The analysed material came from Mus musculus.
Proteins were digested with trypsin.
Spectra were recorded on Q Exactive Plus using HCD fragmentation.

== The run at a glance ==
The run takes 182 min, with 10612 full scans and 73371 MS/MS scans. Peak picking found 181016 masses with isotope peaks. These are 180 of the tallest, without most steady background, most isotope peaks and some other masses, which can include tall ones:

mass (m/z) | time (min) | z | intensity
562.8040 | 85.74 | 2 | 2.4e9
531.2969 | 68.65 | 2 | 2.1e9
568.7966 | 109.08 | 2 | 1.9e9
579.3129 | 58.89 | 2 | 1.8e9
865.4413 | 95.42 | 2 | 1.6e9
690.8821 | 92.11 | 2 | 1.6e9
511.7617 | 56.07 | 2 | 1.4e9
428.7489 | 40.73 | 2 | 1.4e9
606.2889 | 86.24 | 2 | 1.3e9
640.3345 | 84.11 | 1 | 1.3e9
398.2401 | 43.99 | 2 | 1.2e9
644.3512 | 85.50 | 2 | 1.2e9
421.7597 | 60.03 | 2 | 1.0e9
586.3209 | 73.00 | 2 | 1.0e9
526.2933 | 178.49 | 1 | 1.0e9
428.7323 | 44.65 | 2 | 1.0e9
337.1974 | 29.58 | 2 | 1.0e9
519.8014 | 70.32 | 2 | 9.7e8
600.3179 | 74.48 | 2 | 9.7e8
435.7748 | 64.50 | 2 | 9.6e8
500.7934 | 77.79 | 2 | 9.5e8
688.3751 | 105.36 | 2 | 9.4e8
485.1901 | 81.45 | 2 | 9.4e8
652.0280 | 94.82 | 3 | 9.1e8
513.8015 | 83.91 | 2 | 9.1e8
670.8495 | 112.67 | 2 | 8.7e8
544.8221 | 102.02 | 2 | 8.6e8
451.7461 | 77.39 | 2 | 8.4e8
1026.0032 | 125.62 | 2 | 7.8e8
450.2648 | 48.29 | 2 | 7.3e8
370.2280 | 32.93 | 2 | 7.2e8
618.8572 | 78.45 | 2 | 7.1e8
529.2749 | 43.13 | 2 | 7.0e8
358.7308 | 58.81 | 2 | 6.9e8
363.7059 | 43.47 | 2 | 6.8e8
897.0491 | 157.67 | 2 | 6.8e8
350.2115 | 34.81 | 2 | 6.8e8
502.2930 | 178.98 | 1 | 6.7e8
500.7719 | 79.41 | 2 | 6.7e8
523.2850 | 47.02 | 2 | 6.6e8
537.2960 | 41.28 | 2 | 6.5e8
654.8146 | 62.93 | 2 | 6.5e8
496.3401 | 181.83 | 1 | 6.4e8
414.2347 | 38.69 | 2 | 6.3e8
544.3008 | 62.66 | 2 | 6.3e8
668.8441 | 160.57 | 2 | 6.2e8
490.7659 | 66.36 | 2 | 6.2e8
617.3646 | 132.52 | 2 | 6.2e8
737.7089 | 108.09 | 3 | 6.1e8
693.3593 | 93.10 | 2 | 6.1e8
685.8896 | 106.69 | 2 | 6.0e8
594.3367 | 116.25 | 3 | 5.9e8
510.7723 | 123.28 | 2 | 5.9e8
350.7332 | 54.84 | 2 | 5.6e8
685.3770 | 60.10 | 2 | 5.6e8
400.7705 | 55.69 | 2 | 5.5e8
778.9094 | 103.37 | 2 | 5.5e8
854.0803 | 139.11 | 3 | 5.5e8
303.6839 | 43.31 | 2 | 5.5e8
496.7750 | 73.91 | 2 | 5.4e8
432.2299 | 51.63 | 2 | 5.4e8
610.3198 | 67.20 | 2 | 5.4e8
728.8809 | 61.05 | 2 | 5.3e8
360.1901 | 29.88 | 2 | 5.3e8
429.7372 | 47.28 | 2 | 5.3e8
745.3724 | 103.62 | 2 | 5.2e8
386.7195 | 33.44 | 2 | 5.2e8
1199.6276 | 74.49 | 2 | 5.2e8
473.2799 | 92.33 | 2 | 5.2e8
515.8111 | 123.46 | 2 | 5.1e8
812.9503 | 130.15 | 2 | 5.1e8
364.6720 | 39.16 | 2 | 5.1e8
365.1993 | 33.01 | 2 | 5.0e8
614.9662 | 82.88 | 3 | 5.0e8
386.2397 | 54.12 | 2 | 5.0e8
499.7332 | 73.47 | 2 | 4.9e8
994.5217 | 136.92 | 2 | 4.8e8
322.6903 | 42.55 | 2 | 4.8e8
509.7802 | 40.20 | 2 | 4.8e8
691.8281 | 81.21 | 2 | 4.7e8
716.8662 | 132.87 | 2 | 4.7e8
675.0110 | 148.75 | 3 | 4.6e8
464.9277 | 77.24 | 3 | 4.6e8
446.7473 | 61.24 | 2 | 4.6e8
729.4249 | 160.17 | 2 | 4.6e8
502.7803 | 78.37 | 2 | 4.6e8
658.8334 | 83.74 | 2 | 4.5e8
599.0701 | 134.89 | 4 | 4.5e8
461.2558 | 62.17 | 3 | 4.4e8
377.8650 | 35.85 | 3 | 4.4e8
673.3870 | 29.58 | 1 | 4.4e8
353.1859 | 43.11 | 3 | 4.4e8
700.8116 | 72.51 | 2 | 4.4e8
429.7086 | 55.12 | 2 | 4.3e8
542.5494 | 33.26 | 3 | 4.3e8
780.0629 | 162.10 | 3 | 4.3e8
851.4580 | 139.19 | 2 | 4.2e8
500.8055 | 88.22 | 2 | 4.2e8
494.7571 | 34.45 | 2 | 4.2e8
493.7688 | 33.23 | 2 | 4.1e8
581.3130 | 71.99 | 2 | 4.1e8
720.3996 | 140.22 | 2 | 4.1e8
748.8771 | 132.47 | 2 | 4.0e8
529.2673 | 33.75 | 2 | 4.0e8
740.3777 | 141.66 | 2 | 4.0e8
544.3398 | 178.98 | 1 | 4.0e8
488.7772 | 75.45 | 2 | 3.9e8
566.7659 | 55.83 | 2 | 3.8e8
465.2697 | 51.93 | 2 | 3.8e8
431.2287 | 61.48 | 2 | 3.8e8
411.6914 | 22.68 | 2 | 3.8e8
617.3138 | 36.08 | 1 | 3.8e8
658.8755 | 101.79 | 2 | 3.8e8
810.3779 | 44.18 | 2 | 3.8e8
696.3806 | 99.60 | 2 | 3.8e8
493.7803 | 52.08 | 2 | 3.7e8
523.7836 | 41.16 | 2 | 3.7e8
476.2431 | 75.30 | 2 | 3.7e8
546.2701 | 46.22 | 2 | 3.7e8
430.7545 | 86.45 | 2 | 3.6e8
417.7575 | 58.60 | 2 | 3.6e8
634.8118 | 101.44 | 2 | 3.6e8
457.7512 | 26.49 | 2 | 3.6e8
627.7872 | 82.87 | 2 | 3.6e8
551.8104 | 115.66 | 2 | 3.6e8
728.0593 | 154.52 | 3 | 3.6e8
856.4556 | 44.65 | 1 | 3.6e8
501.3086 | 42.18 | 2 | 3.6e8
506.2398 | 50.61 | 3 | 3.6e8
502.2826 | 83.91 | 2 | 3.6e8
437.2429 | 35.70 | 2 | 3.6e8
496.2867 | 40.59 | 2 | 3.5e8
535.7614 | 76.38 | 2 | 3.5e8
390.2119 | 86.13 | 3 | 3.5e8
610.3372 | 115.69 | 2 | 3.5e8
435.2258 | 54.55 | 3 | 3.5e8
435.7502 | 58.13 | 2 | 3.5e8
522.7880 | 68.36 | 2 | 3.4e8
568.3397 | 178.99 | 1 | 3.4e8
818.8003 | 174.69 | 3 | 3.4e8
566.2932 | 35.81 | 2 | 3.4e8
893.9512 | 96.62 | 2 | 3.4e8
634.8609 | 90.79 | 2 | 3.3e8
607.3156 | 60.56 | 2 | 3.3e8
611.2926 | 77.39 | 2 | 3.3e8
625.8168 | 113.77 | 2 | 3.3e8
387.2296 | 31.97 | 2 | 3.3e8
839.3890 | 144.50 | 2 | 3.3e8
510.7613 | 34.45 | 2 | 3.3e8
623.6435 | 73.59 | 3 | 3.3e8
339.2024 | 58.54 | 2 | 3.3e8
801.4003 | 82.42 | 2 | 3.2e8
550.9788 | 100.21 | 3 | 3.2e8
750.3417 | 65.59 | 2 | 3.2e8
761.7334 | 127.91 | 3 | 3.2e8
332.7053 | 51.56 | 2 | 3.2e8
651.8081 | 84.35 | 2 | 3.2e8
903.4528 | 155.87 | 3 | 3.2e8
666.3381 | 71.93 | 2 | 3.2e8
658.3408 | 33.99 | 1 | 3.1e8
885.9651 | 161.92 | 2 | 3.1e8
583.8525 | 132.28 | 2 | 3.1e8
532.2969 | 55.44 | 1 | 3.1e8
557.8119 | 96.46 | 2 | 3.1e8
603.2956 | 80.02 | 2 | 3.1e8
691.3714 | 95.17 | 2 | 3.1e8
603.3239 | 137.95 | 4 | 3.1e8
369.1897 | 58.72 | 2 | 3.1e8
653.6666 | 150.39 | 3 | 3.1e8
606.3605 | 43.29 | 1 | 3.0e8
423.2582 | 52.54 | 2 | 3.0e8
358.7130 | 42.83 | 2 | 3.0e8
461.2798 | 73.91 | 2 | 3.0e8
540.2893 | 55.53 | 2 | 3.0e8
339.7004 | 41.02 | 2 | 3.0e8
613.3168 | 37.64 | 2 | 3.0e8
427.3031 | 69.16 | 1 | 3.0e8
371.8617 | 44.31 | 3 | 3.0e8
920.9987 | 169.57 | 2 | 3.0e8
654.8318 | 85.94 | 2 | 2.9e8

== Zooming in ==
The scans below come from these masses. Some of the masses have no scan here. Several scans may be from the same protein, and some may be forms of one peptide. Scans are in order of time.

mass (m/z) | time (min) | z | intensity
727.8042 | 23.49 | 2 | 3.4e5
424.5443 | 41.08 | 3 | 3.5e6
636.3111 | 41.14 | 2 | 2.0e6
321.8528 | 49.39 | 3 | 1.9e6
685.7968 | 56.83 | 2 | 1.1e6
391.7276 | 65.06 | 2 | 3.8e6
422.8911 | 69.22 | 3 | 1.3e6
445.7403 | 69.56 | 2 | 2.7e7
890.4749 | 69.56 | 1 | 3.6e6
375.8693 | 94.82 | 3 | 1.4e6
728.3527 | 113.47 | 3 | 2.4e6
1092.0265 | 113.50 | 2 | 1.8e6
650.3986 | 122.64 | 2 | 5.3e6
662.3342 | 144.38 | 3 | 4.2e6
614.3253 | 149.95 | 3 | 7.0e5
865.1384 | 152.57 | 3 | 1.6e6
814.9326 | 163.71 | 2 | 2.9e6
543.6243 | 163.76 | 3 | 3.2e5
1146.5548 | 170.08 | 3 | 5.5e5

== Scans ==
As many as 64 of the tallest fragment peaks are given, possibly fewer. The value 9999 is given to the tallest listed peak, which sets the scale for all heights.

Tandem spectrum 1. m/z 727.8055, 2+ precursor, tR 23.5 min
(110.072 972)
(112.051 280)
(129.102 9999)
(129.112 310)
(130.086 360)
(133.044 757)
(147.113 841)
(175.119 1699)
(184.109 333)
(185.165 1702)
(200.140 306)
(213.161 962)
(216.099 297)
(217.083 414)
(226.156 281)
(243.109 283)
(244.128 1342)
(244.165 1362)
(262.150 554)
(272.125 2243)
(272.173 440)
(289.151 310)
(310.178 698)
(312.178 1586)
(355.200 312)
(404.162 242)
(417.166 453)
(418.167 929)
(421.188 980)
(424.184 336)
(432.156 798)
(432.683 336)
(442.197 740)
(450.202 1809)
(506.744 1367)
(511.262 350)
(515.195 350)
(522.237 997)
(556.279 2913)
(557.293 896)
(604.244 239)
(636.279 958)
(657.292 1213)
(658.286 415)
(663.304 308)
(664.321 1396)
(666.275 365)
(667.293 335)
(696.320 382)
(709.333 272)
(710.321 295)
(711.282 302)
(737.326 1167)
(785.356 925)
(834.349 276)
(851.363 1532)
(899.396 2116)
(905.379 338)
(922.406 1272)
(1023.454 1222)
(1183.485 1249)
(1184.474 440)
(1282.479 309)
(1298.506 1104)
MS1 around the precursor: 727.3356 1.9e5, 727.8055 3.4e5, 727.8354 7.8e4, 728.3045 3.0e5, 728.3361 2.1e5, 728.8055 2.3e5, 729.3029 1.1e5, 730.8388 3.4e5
Candidate peptides:
- (+57.02)-VDC(+57.02)TANTNTC(+57.02)NK: 85%
Protein: Protein disulfide-isomerase A3 (Pdia3, P27773)
Fragment annotation:
ion	m/z
y(1)	147.11
y(3)	421.19
y(4)	522.24
y(5)	636.28
y(6)	737.33
y(7)	851.36
y(8)	922.41
y(9)	1023.45
y(10)	1183.49
y(11)	1298.51
b(2)	272.13
b(3)	432.16
b(5)	604.24
y(1)-NH3	130.09
y(7)-NH3	834.35
y(8)-NH3	905.38
b(4)-H2O	515.20
a(1)	129.10
a(2)	244.13
a(3)	404.16
NT internal	216.10
immonium C(cam)	133.04

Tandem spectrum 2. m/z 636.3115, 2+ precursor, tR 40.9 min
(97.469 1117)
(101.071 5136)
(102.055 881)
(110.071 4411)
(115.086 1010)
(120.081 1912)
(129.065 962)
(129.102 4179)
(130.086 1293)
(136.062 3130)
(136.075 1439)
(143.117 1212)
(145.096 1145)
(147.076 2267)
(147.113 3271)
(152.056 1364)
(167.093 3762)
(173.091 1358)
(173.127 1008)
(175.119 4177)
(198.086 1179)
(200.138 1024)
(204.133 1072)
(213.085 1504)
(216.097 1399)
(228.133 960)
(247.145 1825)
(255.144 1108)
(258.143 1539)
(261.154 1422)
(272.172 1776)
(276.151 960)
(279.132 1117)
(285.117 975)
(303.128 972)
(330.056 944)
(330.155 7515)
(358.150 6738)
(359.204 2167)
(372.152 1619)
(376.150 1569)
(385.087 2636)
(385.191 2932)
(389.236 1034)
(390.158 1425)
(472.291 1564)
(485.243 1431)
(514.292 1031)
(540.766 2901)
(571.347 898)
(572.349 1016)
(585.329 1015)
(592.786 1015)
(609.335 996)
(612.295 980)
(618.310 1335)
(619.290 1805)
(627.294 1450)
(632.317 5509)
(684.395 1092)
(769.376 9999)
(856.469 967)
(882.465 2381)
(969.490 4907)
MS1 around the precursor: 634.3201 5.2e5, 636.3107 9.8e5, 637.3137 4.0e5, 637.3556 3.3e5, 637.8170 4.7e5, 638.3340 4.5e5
Candidate peptides:
- SSQSLHC(+57.02)LSPR: 99%
Protein: Copine-6 (Cpne6, Q9Z140)
Fragment annotation:
ion	m/z
y(1)	175.12
y(2)	272.17
y(3)	359.20
y(4)	472.29
y(5)	632.32
y(6)	769.38
y(6) 2+	385.19
y(7)	882.47
y(8)	969.49
y(8) 2+	485.24
y(10) 2+	592.79
b(3)	303.13
b(4)	390.16
y(2)-NH3	255.14
y(9)-NH3 2+	540.77
b(3)-H2O	285.12
b(4)-H2O	372.15
a(2)	147.08
immonium Q	101.07
immonium H	110.07

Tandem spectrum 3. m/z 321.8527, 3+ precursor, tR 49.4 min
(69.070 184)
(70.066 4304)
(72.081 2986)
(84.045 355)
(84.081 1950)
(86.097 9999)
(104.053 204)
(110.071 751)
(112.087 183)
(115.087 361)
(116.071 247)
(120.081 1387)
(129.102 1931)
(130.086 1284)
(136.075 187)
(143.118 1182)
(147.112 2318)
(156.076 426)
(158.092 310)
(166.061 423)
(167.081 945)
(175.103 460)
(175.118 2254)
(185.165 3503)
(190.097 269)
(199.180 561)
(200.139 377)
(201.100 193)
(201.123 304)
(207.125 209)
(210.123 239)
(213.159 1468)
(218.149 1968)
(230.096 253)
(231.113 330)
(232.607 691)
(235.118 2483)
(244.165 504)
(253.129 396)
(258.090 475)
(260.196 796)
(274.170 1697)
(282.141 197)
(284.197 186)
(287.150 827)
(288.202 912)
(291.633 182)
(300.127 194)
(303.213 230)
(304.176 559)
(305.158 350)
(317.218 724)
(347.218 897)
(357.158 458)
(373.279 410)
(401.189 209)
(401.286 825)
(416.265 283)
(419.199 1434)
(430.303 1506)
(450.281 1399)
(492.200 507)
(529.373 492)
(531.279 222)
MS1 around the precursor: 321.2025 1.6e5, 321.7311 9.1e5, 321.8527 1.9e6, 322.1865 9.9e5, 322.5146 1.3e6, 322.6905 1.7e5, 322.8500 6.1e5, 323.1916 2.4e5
Candidate peptides:
- PHPC(+57.02)VLLK: 95%
Protein: Copine-6 (Cpne6, Q9Z140)
Fragment annotation:
ion	m/z
y(1)	147.11
y(2)	260.20
y(3)	373.28
b(2)	235.12
b(4)	492.20
y(1)-H2O	129.10
y(1)-NH3	130.09
a(2)	207.13
a(3)	304.18
VL-CO internal	185.17
VL internal	213.16
PC(+57.02)-CO internal	230.10
PC(+57.02) internal	258.09
PC(+57.02)V internal	357.16
immonium P	70.07
immonium V	72.08
immonium K-NH3	84.08
immonium L/I	86.10
immonium H	110.07

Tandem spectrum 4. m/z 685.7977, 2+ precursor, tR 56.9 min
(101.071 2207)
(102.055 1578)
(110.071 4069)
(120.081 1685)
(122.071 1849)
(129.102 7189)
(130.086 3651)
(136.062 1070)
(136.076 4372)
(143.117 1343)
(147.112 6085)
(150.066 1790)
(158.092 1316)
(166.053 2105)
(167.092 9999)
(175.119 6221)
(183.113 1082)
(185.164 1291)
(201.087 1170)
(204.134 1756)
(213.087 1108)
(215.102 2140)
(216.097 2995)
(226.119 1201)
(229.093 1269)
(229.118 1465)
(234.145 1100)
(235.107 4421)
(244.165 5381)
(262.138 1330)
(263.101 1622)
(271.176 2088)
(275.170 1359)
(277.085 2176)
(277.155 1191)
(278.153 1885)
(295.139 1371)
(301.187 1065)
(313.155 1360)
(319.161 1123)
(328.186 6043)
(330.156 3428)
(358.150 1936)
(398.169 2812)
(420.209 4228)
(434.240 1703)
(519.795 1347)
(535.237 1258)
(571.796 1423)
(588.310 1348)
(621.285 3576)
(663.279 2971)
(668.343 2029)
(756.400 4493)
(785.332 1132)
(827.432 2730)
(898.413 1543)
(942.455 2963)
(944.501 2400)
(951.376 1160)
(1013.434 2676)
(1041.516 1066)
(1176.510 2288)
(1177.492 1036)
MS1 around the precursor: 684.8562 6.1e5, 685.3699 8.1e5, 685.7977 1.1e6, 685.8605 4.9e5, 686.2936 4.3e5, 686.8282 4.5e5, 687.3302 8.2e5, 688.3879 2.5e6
Candidate peptides:
- (+57.02)-HYDLSYDTGDK: 60%
- H(+57.02)YDLSYDTGDK: 30%
Protein: Glutamate decarboxylase 2 (Gad2, P48320)
Fragment annotation (best match):
ion	m/z
y(1)	147.11
y(2)	262.14
y(3)	319.16
y(4)	420.21
y(5)	535.24
y(7)	785.33
y(8)	898.41
y(9)	1013.43
y(10)	1176.51
b(2)	358.15
b(7)	951.38
y(1)-H2O	129.10
y(1)-NH3	130.09
a(1)	167.09
a(2)	330.16
immonium H	110.07
immonium Y	136.08

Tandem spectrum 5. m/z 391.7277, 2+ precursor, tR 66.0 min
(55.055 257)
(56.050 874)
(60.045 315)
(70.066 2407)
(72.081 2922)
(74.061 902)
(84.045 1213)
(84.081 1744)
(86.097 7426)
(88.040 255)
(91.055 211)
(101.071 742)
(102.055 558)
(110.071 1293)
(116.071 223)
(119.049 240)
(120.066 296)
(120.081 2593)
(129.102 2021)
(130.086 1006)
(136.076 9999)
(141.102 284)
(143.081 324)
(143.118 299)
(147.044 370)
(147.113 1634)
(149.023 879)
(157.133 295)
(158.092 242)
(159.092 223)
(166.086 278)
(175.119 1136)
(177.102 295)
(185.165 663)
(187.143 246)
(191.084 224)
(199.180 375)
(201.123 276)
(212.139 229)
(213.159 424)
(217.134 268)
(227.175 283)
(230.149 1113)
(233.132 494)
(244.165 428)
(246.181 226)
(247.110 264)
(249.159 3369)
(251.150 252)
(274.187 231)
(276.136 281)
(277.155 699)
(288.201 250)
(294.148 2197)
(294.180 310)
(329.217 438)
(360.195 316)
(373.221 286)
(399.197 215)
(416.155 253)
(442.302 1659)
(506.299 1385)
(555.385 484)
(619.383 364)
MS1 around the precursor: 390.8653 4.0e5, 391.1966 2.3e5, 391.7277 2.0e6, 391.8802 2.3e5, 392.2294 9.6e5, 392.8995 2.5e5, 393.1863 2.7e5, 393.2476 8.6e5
Candidate peptides: unknown

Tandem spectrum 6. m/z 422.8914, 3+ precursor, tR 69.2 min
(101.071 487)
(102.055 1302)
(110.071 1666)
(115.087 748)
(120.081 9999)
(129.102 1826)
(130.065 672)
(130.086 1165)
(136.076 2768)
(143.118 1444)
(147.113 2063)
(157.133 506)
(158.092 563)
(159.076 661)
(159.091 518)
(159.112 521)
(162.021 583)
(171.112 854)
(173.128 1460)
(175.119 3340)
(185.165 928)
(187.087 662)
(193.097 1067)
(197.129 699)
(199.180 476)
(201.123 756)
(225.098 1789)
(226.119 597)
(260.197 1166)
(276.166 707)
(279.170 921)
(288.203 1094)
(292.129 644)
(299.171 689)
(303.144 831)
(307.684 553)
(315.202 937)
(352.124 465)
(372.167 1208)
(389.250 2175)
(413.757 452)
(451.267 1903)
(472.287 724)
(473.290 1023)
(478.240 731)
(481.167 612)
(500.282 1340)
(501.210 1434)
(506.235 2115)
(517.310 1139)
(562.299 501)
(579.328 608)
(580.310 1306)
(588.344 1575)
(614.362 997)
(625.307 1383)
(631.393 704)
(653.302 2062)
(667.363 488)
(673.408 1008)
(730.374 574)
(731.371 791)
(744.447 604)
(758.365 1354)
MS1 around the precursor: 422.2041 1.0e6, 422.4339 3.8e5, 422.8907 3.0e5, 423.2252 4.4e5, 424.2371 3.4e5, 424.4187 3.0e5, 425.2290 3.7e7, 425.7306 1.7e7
Candidate peptides:
- (+57.02)-YREFPQLTR: 45%
- YRE(+57.02)FPQLTR: 25%
Protein: NADH dehydrogenase [ubiquinone] 1 beta subcomplex subunit 2, mitochondrial (Ndufb2, Q9CPU2), if the peptide is right
Fragment annotation (best match):
ion	m/z
y(1)	175.12
y(2)	276.17
y(3)	389.25
y(4)	517.31
y(5)	614.36
y(5) 2+	307.68
b(3)	506.24
b(4)	653.30
y(1)-NH3	158.09
y(4)-NH3	500.28
y(5)-NH3 2+	299.17
a(1)	193.10
a(3)	478.24
a(4)	625.31
immonium Q	101.07
immonium E	102.06
immonium F	120.08
immonium Y	136.08

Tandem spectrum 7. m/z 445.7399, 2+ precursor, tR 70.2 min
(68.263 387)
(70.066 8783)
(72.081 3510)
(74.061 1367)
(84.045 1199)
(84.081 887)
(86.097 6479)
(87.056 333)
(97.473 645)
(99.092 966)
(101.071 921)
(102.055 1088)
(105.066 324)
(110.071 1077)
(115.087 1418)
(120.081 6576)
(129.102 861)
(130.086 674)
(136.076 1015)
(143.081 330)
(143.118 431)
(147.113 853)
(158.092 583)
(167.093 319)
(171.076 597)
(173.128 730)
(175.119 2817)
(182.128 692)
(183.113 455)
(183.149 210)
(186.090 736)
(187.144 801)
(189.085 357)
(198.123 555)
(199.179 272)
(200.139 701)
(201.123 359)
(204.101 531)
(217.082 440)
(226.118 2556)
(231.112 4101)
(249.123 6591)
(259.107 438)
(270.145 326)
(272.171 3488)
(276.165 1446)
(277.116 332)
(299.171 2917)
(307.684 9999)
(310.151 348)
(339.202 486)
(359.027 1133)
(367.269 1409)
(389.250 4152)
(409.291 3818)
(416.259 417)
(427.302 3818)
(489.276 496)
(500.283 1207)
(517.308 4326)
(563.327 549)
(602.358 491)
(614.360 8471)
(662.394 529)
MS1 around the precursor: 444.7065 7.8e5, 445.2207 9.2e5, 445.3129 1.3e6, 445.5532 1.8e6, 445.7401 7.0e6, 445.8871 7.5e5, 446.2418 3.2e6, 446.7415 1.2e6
Candidate peptides:
- EFPQLTR: 98%
Protein: NADH dehydrogenase [ubiquinone] 1 beta subcomplex subunit 2, mitochondrial (Ndufb2, Q9CPU2)
Fragment annotation:
ion	m/z
y(1)	175.12
y(2)	276.17
y(3)	389.25
y(4)	517.31
y(5)	614.36
y(5) 2+	307.68
b(2)	277.12
y(1)-NH3	158.09
y(4)-NH3	500.28
y(5)-NH3 2+	299.17
b(2)-H2O	259.11
a(1)	102.06
a(2)	249.12
PQ-CO internal	198.12
PQ internal	226.12
PQL internal	339.20
immonium P	70.07
immonium T	74.06
immonium E-H2O	84.05
immonium L/I	86.10
immonium Q	101.07
immonium F	120.08

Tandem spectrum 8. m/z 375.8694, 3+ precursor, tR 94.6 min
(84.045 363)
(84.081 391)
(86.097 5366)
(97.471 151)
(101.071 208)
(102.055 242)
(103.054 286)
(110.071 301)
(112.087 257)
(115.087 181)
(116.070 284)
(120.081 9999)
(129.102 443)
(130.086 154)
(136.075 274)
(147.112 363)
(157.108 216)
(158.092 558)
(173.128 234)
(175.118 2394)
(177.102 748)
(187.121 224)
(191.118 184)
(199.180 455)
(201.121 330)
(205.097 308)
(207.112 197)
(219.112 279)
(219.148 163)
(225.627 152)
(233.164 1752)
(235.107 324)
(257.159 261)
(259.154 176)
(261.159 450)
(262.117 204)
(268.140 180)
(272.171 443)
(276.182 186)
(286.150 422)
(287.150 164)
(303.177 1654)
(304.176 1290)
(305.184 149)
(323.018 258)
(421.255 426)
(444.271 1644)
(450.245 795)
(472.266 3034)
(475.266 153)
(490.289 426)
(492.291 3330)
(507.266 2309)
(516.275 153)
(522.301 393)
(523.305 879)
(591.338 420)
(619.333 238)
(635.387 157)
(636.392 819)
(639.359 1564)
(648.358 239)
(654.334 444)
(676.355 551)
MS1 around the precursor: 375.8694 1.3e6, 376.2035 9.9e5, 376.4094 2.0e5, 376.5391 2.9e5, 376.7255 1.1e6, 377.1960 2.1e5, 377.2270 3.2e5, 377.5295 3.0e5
Candidate peptides:
- RFPAFGFGAR: 99%
Protein: Copine-6 (Cpne6, Q9Z140)
Fragment annotation:
ion	m/z
y(1)	175.12
y(3)	303.18
y(4)	450.25
y(4) 2+	225.63
y(5)	507.27
y(6)	654.33
b(2)	304.18
b(3) 2+	201.12
b(4)	472.27
b(5)	619.33
b(6)	676.36
y(1)-H2O	157.11
y(1)-NH3	158.09
y(3)-NH3	286.15
b(2)-NH3	287.15
a(2)	276.18
a(4)	444.27
a(5)	591.34
a(6)	648.36
FG-CO internal	177.10
AF-CO internal	191.12
FG internal	205.10
AF internal	219.11
GFG internal	262.12
immonium R-NH3	112.09
immonium F	120.08

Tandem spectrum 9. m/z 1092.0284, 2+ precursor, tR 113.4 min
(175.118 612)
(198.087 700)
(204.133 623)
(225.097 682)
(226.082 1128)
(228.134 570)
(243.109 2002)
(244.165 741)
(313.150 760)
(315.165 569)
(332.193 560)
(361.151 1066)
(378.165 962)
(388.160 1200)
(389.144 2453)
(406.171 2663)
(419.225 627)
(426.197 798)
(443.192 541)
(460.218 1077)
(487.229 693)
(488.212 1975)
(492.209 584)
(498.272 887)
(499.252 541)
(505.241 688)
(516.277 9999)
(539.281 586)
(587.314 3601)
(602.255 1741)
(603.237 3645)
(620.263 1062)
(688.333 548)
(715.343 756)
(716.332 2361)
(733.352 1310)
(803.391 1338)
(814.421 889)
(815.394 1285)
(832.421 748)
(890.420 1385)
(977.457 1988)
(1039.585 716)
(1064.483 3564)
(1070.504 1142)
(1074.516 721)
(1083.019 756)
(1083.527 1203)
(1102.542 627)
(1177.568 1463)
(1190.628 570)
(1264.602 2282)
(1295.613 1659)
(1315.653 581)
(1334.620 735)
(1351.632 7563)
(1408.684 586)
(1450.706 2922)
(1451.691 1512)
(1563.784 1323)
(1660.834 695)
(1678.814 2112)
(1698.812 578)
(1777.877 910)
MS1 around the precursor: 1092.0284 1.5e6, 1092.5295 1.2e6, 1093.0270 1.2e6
Candidate peptides:
- QNYVDLVSSLSSSSEAPSQGK: 99%
Protein: Enoyl-CoA delta isomerase 2 (Eci2, Q9WUR2)
Fragment annotation:
ion	m/z
y(2)	204.13
y(3)	332.19
y(4)	419.23
y(5)	516.28
y(6)	587.31
y(8)	803.39
y(9)	890.42
y(10)	977.46
y(11)	1064.48
y(12)	1177.57
y(13)	1264.60
y(14)	1351.63
y(15)	1450.71
y(16)	1563.78
y(17)	1678.81
y(18)	1777.88
b(2)	243.11
b(3)	406.17
b(4)	505.24
b(5)	620.26
b(6)	733.35
b(7)	832.42
y(3)-NH3	315.17
y(5)-H2O	498.27
y(5)-NH3	499.25
b(2)-H2O	225.10
b(2)-NH3	226.08
b(3)-H2O	388.16
b(3)-NH3	389.14
b(4)-H2O	487.23
b(4)-NH3	488.21
b(5)-H2O	602.26
b(5)-NH3	603.24
b(6)-H2O	715.34
b(7)-NH3	815.39
b(10)-NH3	1102.54
p-H2O 2+	1083.02
PSQ internal	313.15
YVD internal	378.17
NYVD internal	492.21
p-H2O 2+ iso1	1083.53

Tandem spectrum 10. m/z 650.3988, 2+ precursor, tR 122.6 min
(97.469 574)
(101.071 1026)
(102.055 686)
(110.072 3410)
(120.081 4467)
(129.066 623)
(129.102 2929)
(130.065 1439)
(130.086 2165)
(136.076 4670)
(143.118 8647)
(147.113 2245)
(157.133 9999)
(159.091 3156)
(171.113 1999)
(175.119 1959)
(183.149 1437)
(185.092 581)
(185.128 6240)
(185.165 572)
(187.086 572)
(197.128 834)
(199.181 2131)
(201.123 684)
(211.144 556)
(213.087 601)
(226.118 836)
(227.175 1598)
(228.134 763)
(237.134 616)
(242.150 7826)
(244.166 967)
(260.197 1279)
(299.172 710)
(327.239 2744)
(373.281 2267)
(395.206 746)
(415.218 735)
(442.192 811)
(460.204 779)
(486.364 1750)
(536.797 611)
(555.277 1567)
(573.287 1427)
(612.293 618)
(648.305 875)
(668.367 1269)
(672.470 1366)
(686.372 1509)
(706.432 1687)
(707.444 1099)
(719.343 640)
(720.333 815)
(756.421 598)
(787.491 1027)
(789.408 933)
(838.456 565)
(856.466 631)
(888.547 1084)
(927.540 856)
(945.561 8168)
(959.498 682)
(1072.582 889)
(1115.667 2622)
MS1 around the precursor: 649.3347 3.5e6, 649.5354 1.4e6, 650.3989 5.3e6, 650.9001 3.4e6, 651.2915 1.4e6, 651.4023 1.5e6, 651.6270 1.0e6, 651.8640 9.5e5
Candidate peptides:
- ALGIGTDSVILIK: 99%
Protein: Glutamate decarboxylase 2 (Gad2, P48320)
Fragment annotation:
ion	m/z
y(1)	147.11
y(2)	260.20
y(3)	373.28
y(4)	486.36
y(6)	672.47
y(7)	787.49
y(8)	888.55
y(9)	945.56
y(11)	1115.67
b(2)	185.13
b(3)	242.15
y(1)-H2O	129.10
y(1)-NH3	130.09
a(2)	157.13
LG-CO internal	143.12
LG internal	171.11
IL-CO internal	199.18
IL internal	227.18
GIG internal	228.13
DSVI internal	415.22

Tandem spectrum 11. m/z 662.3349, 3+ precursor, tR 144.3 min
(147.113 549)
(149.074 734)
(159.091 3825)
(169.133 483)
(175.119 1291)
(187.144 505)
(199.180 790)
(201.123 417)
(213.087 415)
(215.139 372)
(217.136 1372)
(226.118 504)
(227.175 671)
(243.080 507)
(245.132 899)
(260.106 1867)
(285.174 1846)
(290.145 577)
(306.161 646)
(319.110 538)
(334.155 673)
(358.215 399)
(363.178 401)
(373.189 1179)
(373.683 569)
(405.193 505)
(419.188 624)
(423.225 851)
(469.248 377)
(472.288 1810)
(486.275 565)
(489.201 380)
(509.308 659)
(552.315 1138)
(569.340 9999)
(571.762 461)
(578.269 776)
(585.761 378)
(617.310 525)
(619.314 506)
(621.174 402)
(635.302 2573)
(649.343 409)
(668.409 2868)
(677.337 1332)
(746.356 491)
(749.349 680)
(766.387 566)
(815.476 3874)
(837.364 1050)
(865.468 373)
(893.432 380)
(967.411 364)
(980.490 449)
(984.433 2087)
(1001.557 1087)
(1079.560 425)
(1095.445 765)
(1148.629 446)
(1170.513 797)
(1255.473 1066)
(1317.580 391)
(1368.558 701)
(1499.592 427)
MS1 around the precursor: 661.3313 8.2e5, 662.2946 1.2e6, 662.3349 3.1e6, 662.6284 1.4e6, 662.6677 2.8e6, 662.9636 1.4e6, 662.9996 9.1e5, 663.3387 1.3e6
Candidate peptides:
- PQHTNVC(+57.02)FWFVPPSLR: 99%
Protein: Glutamate decarboxylase 2 (Gad2, P48320)
Fragment annotation:
ion	m/z
y(1)	175.12
y(4)	472.29
y(5)	569.34
y(5) 2+	285.17
y(6)	668.41
y(7)	815.48
y(8)	1001.56
y(9)	1148.63
b(2)	226.12
b(3)	363.18
b(5)	578.27
b(6)	677.34
b(7)	837.36
b(7) 2+	419.19
b(8)	984.43
b(9)	1170.51
b(9) 2+	585.76
b(10)	1317.58
y(5)-NH3	552.32
b(8)-NH3	967.41
a(6)	649.34
SL internal	201.12
VC(+57.02) internal	260.11
FW-CO internal	306.16
FW internal	334.16
immonium W	159.09

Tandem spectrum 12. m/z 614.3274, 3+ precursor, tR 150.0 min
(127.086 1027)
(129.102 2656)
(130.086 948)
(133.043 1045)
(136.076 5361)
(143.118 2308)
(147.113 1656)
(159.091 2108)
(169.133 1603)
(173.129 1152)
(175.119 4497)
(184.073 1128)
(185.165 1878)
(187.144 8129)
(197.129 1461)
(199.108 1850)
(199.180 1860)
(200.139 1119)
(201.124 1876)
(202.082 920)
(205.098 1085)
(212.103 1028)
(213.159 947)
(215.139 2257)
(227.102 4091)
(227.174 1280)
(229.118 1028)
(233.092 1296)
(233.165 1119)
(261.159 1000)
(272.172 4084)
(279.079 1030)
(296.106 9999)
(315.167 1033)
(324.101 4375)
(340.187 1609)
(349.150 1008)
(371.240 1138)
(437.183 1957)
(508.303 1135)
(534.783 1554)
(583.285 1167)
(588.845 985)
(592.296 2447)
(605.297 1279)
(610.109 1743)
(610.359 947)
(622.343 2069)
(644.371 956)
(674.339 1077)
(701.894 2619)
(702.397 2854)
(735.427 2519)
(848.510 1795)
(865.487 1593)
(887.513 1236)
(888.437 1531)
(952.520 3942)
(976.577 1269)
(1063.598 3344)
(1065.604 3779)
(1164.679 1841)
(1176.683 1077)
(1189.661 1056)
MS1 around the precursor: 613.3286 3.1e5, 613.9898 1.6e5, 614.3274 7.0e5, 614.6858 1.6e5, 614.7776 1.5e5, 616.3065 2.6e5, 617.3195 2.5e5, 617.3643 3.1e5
Candidate peptides: no peptide assigned

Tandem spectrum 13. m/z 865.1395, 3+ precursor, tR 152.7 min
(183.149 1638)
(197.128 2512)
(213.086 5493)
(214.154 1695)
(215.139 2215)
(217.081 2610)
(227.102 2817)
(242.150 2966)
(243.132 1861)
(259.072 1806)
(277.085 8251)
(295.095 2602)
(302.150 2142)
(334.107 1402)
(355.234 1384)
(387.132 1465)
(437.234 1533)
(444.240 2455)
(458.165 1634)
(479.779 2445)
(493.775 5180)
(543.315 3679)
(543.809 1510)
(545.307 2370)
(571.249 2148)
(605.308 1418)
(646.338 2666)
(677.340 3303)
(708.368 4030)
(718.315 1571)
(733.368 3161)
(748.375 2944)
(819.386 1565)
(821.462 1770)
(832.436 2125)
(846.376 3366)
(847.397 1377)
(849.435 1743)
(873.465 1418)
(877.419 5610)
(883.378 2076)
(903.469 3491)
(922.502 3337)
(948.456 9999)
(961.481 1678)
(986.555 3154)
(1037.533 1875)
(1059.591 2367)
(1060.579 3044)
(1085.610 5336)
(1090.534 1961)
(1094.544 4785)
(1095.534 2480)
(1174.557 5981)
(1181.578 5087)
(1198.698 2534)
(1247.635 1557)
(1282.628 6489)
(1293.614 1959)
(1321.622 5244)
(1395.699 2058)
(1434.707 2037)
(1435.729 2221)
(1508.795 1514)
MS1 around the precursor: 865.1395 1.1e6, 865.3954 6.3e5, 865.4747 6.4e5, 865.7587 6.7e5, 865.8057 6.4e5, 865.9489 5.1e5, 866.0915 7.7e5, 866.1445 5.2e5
Candidate peptides:
- VPSPHLNQLVILTSGDTLYGLAER: 99%
Protein: Syndetin (Vps50, Q8CI71)
Fragment annotation:
ion	m/z
y(5)	545.31
y(6)	708.37
y(7)	821.46
y(8)	922.50
y(9)	1037.53
y(10)	1094.54
y(11)	1181.58
y(12)	1282.63
y(13)	1395.70
y(14)	1508.80
b(2)	197.13
b(8)	873.47
b(8) 2+	437.23
b(9)	986.56
b(9) 2+	493.78
b(10)	1085.61
b(10) 2+	543.32
b(11)	1198.70
GLA internal	242.15

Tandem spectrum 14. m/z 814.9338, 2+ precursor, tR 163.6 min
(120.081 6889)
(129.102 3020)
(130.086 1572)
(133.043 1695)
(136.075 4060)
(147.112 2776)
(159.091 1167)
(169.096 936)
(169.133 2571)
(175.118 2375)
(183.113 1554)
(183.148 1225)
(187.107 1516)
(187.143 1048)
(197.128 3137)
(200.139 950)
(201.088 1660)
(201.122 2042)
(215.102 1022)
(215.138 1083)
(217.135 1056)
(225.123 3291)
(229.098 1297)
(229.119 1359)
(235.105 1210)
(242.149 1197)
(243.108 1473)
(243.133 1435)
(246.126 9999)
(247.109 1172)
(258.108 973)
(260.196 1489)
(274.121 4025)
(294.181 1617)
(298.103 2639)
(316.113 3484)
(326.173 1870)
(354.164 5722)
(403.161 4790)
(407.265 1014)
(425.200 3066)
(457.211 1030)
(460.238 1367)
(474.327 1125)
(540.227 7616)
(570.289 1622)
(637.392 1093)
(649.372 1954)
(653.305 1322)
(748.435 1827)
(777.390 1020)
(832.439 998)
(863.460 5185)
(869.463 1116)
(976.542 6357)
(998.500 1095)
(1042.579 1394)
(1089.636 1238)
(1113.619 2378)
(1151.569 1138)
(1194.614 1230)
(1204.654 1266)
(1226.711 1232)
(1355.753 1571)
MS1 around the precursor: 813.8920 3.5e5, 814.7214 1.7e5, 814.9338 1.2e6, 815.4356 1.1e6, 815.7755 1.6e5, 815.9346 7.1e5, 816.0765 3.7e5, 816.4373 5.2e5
Candidate peptides:
- C(+57.02)LELAEYLYTIIK: 99%
Protein: Glutamate decarboxylase 2 (Gad2, P48320)
Fragment annotation:
ion	m/z
y(1)	147.11
y(2)	260.20
y(4)	474.33
y(5)	637.39
y(8)	1042.58
y(9)	1113.62
y(10)	1226.71
y(11)	1355.75
b(2)	274.12
b(3)	403.16
y(1)-H2O	129.10
y(1)-NH3	130.09
a(1)	133.04
a(2)	246.13
immonium Y	136.08

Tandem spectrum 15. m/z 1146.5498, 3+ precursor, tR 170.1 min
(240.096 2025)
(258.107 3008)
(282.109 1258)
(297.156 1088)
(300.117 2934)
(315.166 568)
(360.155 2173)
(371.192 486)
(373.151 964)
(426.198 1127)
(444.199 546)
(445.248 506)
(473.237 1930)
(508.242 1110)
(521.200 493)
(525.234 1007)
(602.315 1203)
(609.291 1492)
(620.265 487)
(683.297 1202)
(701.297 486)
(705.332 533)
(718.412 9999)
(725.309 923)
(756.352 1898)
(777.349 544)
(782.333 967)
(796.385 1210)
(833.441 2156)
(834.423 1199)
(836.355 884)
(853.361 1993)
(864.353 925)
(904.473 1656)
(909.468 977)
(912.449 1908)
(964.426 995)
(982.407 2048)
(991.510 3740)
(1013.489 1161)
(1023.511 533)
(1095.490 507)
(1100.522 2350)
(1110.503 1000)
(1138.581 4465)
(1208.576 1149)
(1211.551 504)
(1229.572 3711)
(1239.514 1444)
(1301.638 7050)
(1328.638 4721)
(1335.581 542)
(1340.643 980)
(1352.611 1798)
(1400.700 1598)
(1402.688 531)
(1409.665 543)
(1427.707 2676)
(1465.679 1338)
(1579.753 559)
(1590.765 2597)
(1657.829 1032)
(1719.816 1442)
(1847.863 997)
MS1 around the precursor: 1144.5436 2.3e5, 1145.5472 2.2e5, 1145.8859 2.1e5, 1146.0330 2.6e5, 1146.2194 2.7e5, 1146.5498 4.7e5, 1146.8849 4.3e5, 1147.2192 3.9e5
Candidate peptides:
- EQPSDPQAEQELINSIEQVYFSADPFDIVK at M+1: 50%
- EQPSDPQAEQELIN(+0.98)SIEQVYFSADPFDIVK: 35%
- EQPSDPQAEQELINSIEQ(+0.98)VYFSADPFDIVK: 5%
Protein: Syndetin (Vps50, Q8CI71)
Fragment annotation (best match):
ion	m/z
y(6)	718.41
y(7)	833.44
y(8)	904.47
y(9)	991.51
y(10)	1138.58
y(11)	1301.64
y(12)	1400.70
y(14)	1657.83
b(2)	258.11
b(7)	782.33
b(8)	853.36
b(9)	982.41
b(11)	1239.51
b(12)	1352.61
b(13)	1465.68
b(14)	1579.75
b(2)-H2O	240.10
b(8)-NH3	836.36
b(12)-NH3	1335.58
PSD-H2O internal	282.11
PQA internal	297.16
PSD internal	300.12
INS internal	315.17
DPF internal	360.16
QEL internal	371.19
PQAE internal	426.20
PFDI internal	473.24
PSDPQ internal	525.23
PQAEQE internal	683.30

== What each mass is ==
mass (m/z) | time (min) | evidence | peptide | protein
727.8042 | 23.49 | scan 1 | (+57.02)-VDC(+57.02)TANTNTC(+57.02)NK | Pdia3
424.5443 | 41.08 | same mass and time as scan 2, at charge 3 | SSQSLHC(+57.02)LSPR | Cpne6
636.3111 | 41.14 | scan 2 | SSQSLHC(+57.02)LSPR | Cpne6
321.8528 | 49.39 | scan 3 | PHPC(+57.02)VLLK | Cpne6
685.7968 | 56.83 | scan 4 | (+57.02)-HYDLSYDTGDK (site uncertain) | Gad2
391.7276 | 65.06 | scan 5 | unknown | -
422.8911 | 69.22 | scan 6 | (+57.02)-YREFPQLTR (only a guess) | Ndufb2, if the peptide is right
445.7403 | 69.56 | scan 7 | EFPQLTR | Ndufb2
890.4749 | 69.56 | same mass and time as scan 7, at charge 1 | EFPQLTR | Ndufb2
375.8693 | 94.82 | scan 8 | RFPAFGFGAR | Cpne6
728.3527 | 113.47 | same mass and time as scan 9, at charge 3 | QNYVDLVSSLSSSSEAPSQGK | Eci2
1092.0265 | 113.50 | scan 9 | QNYVDLVSSLSSSSEAPSQGK | Eci2
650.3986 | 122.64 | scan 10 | ALGIGTDSVILIK | Gad2
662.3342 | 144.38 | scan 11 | PQHTNVC(+57.02)FWFVPPSLR | Gad2
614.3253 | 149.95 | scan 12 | unknown | -
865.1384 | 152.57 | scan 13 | VPSPHLNQLVILTSGDTLYGLAER | Vps50
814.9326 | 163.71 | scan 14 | C(+57.02)LELAEYLYTIIK | Gad2
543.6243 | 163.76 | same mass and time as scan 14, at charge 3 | C(+57.02)LELAEYLYTIIK | Gad2
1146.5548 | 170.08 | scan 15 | EQPSDPQAEQELINSIEQVYFSADPFDIVK at M+1 (modification uncertain) | Vps50

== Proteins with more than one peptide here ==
- Scans 2, 3 and 8: 3 peptides of Copine-6 (Cpne6, Q9Z140). These scans cover residues 40-47, 322-332 and 356-365 of its 557 residues.
- Scans 4, 10, 11 and 14: 4 peptides of Glutamate decarboxylase 2 (Gad2, P48320). These scans cover residues 291-303, 432-442, 474-486 and 499-514 of its 585 residues.
- Scans 13 and 15: 2 peptides of Syndetin (Vps50, Q8CI71). These scans cover residues 42-71 and 706-729 of its 964 residues.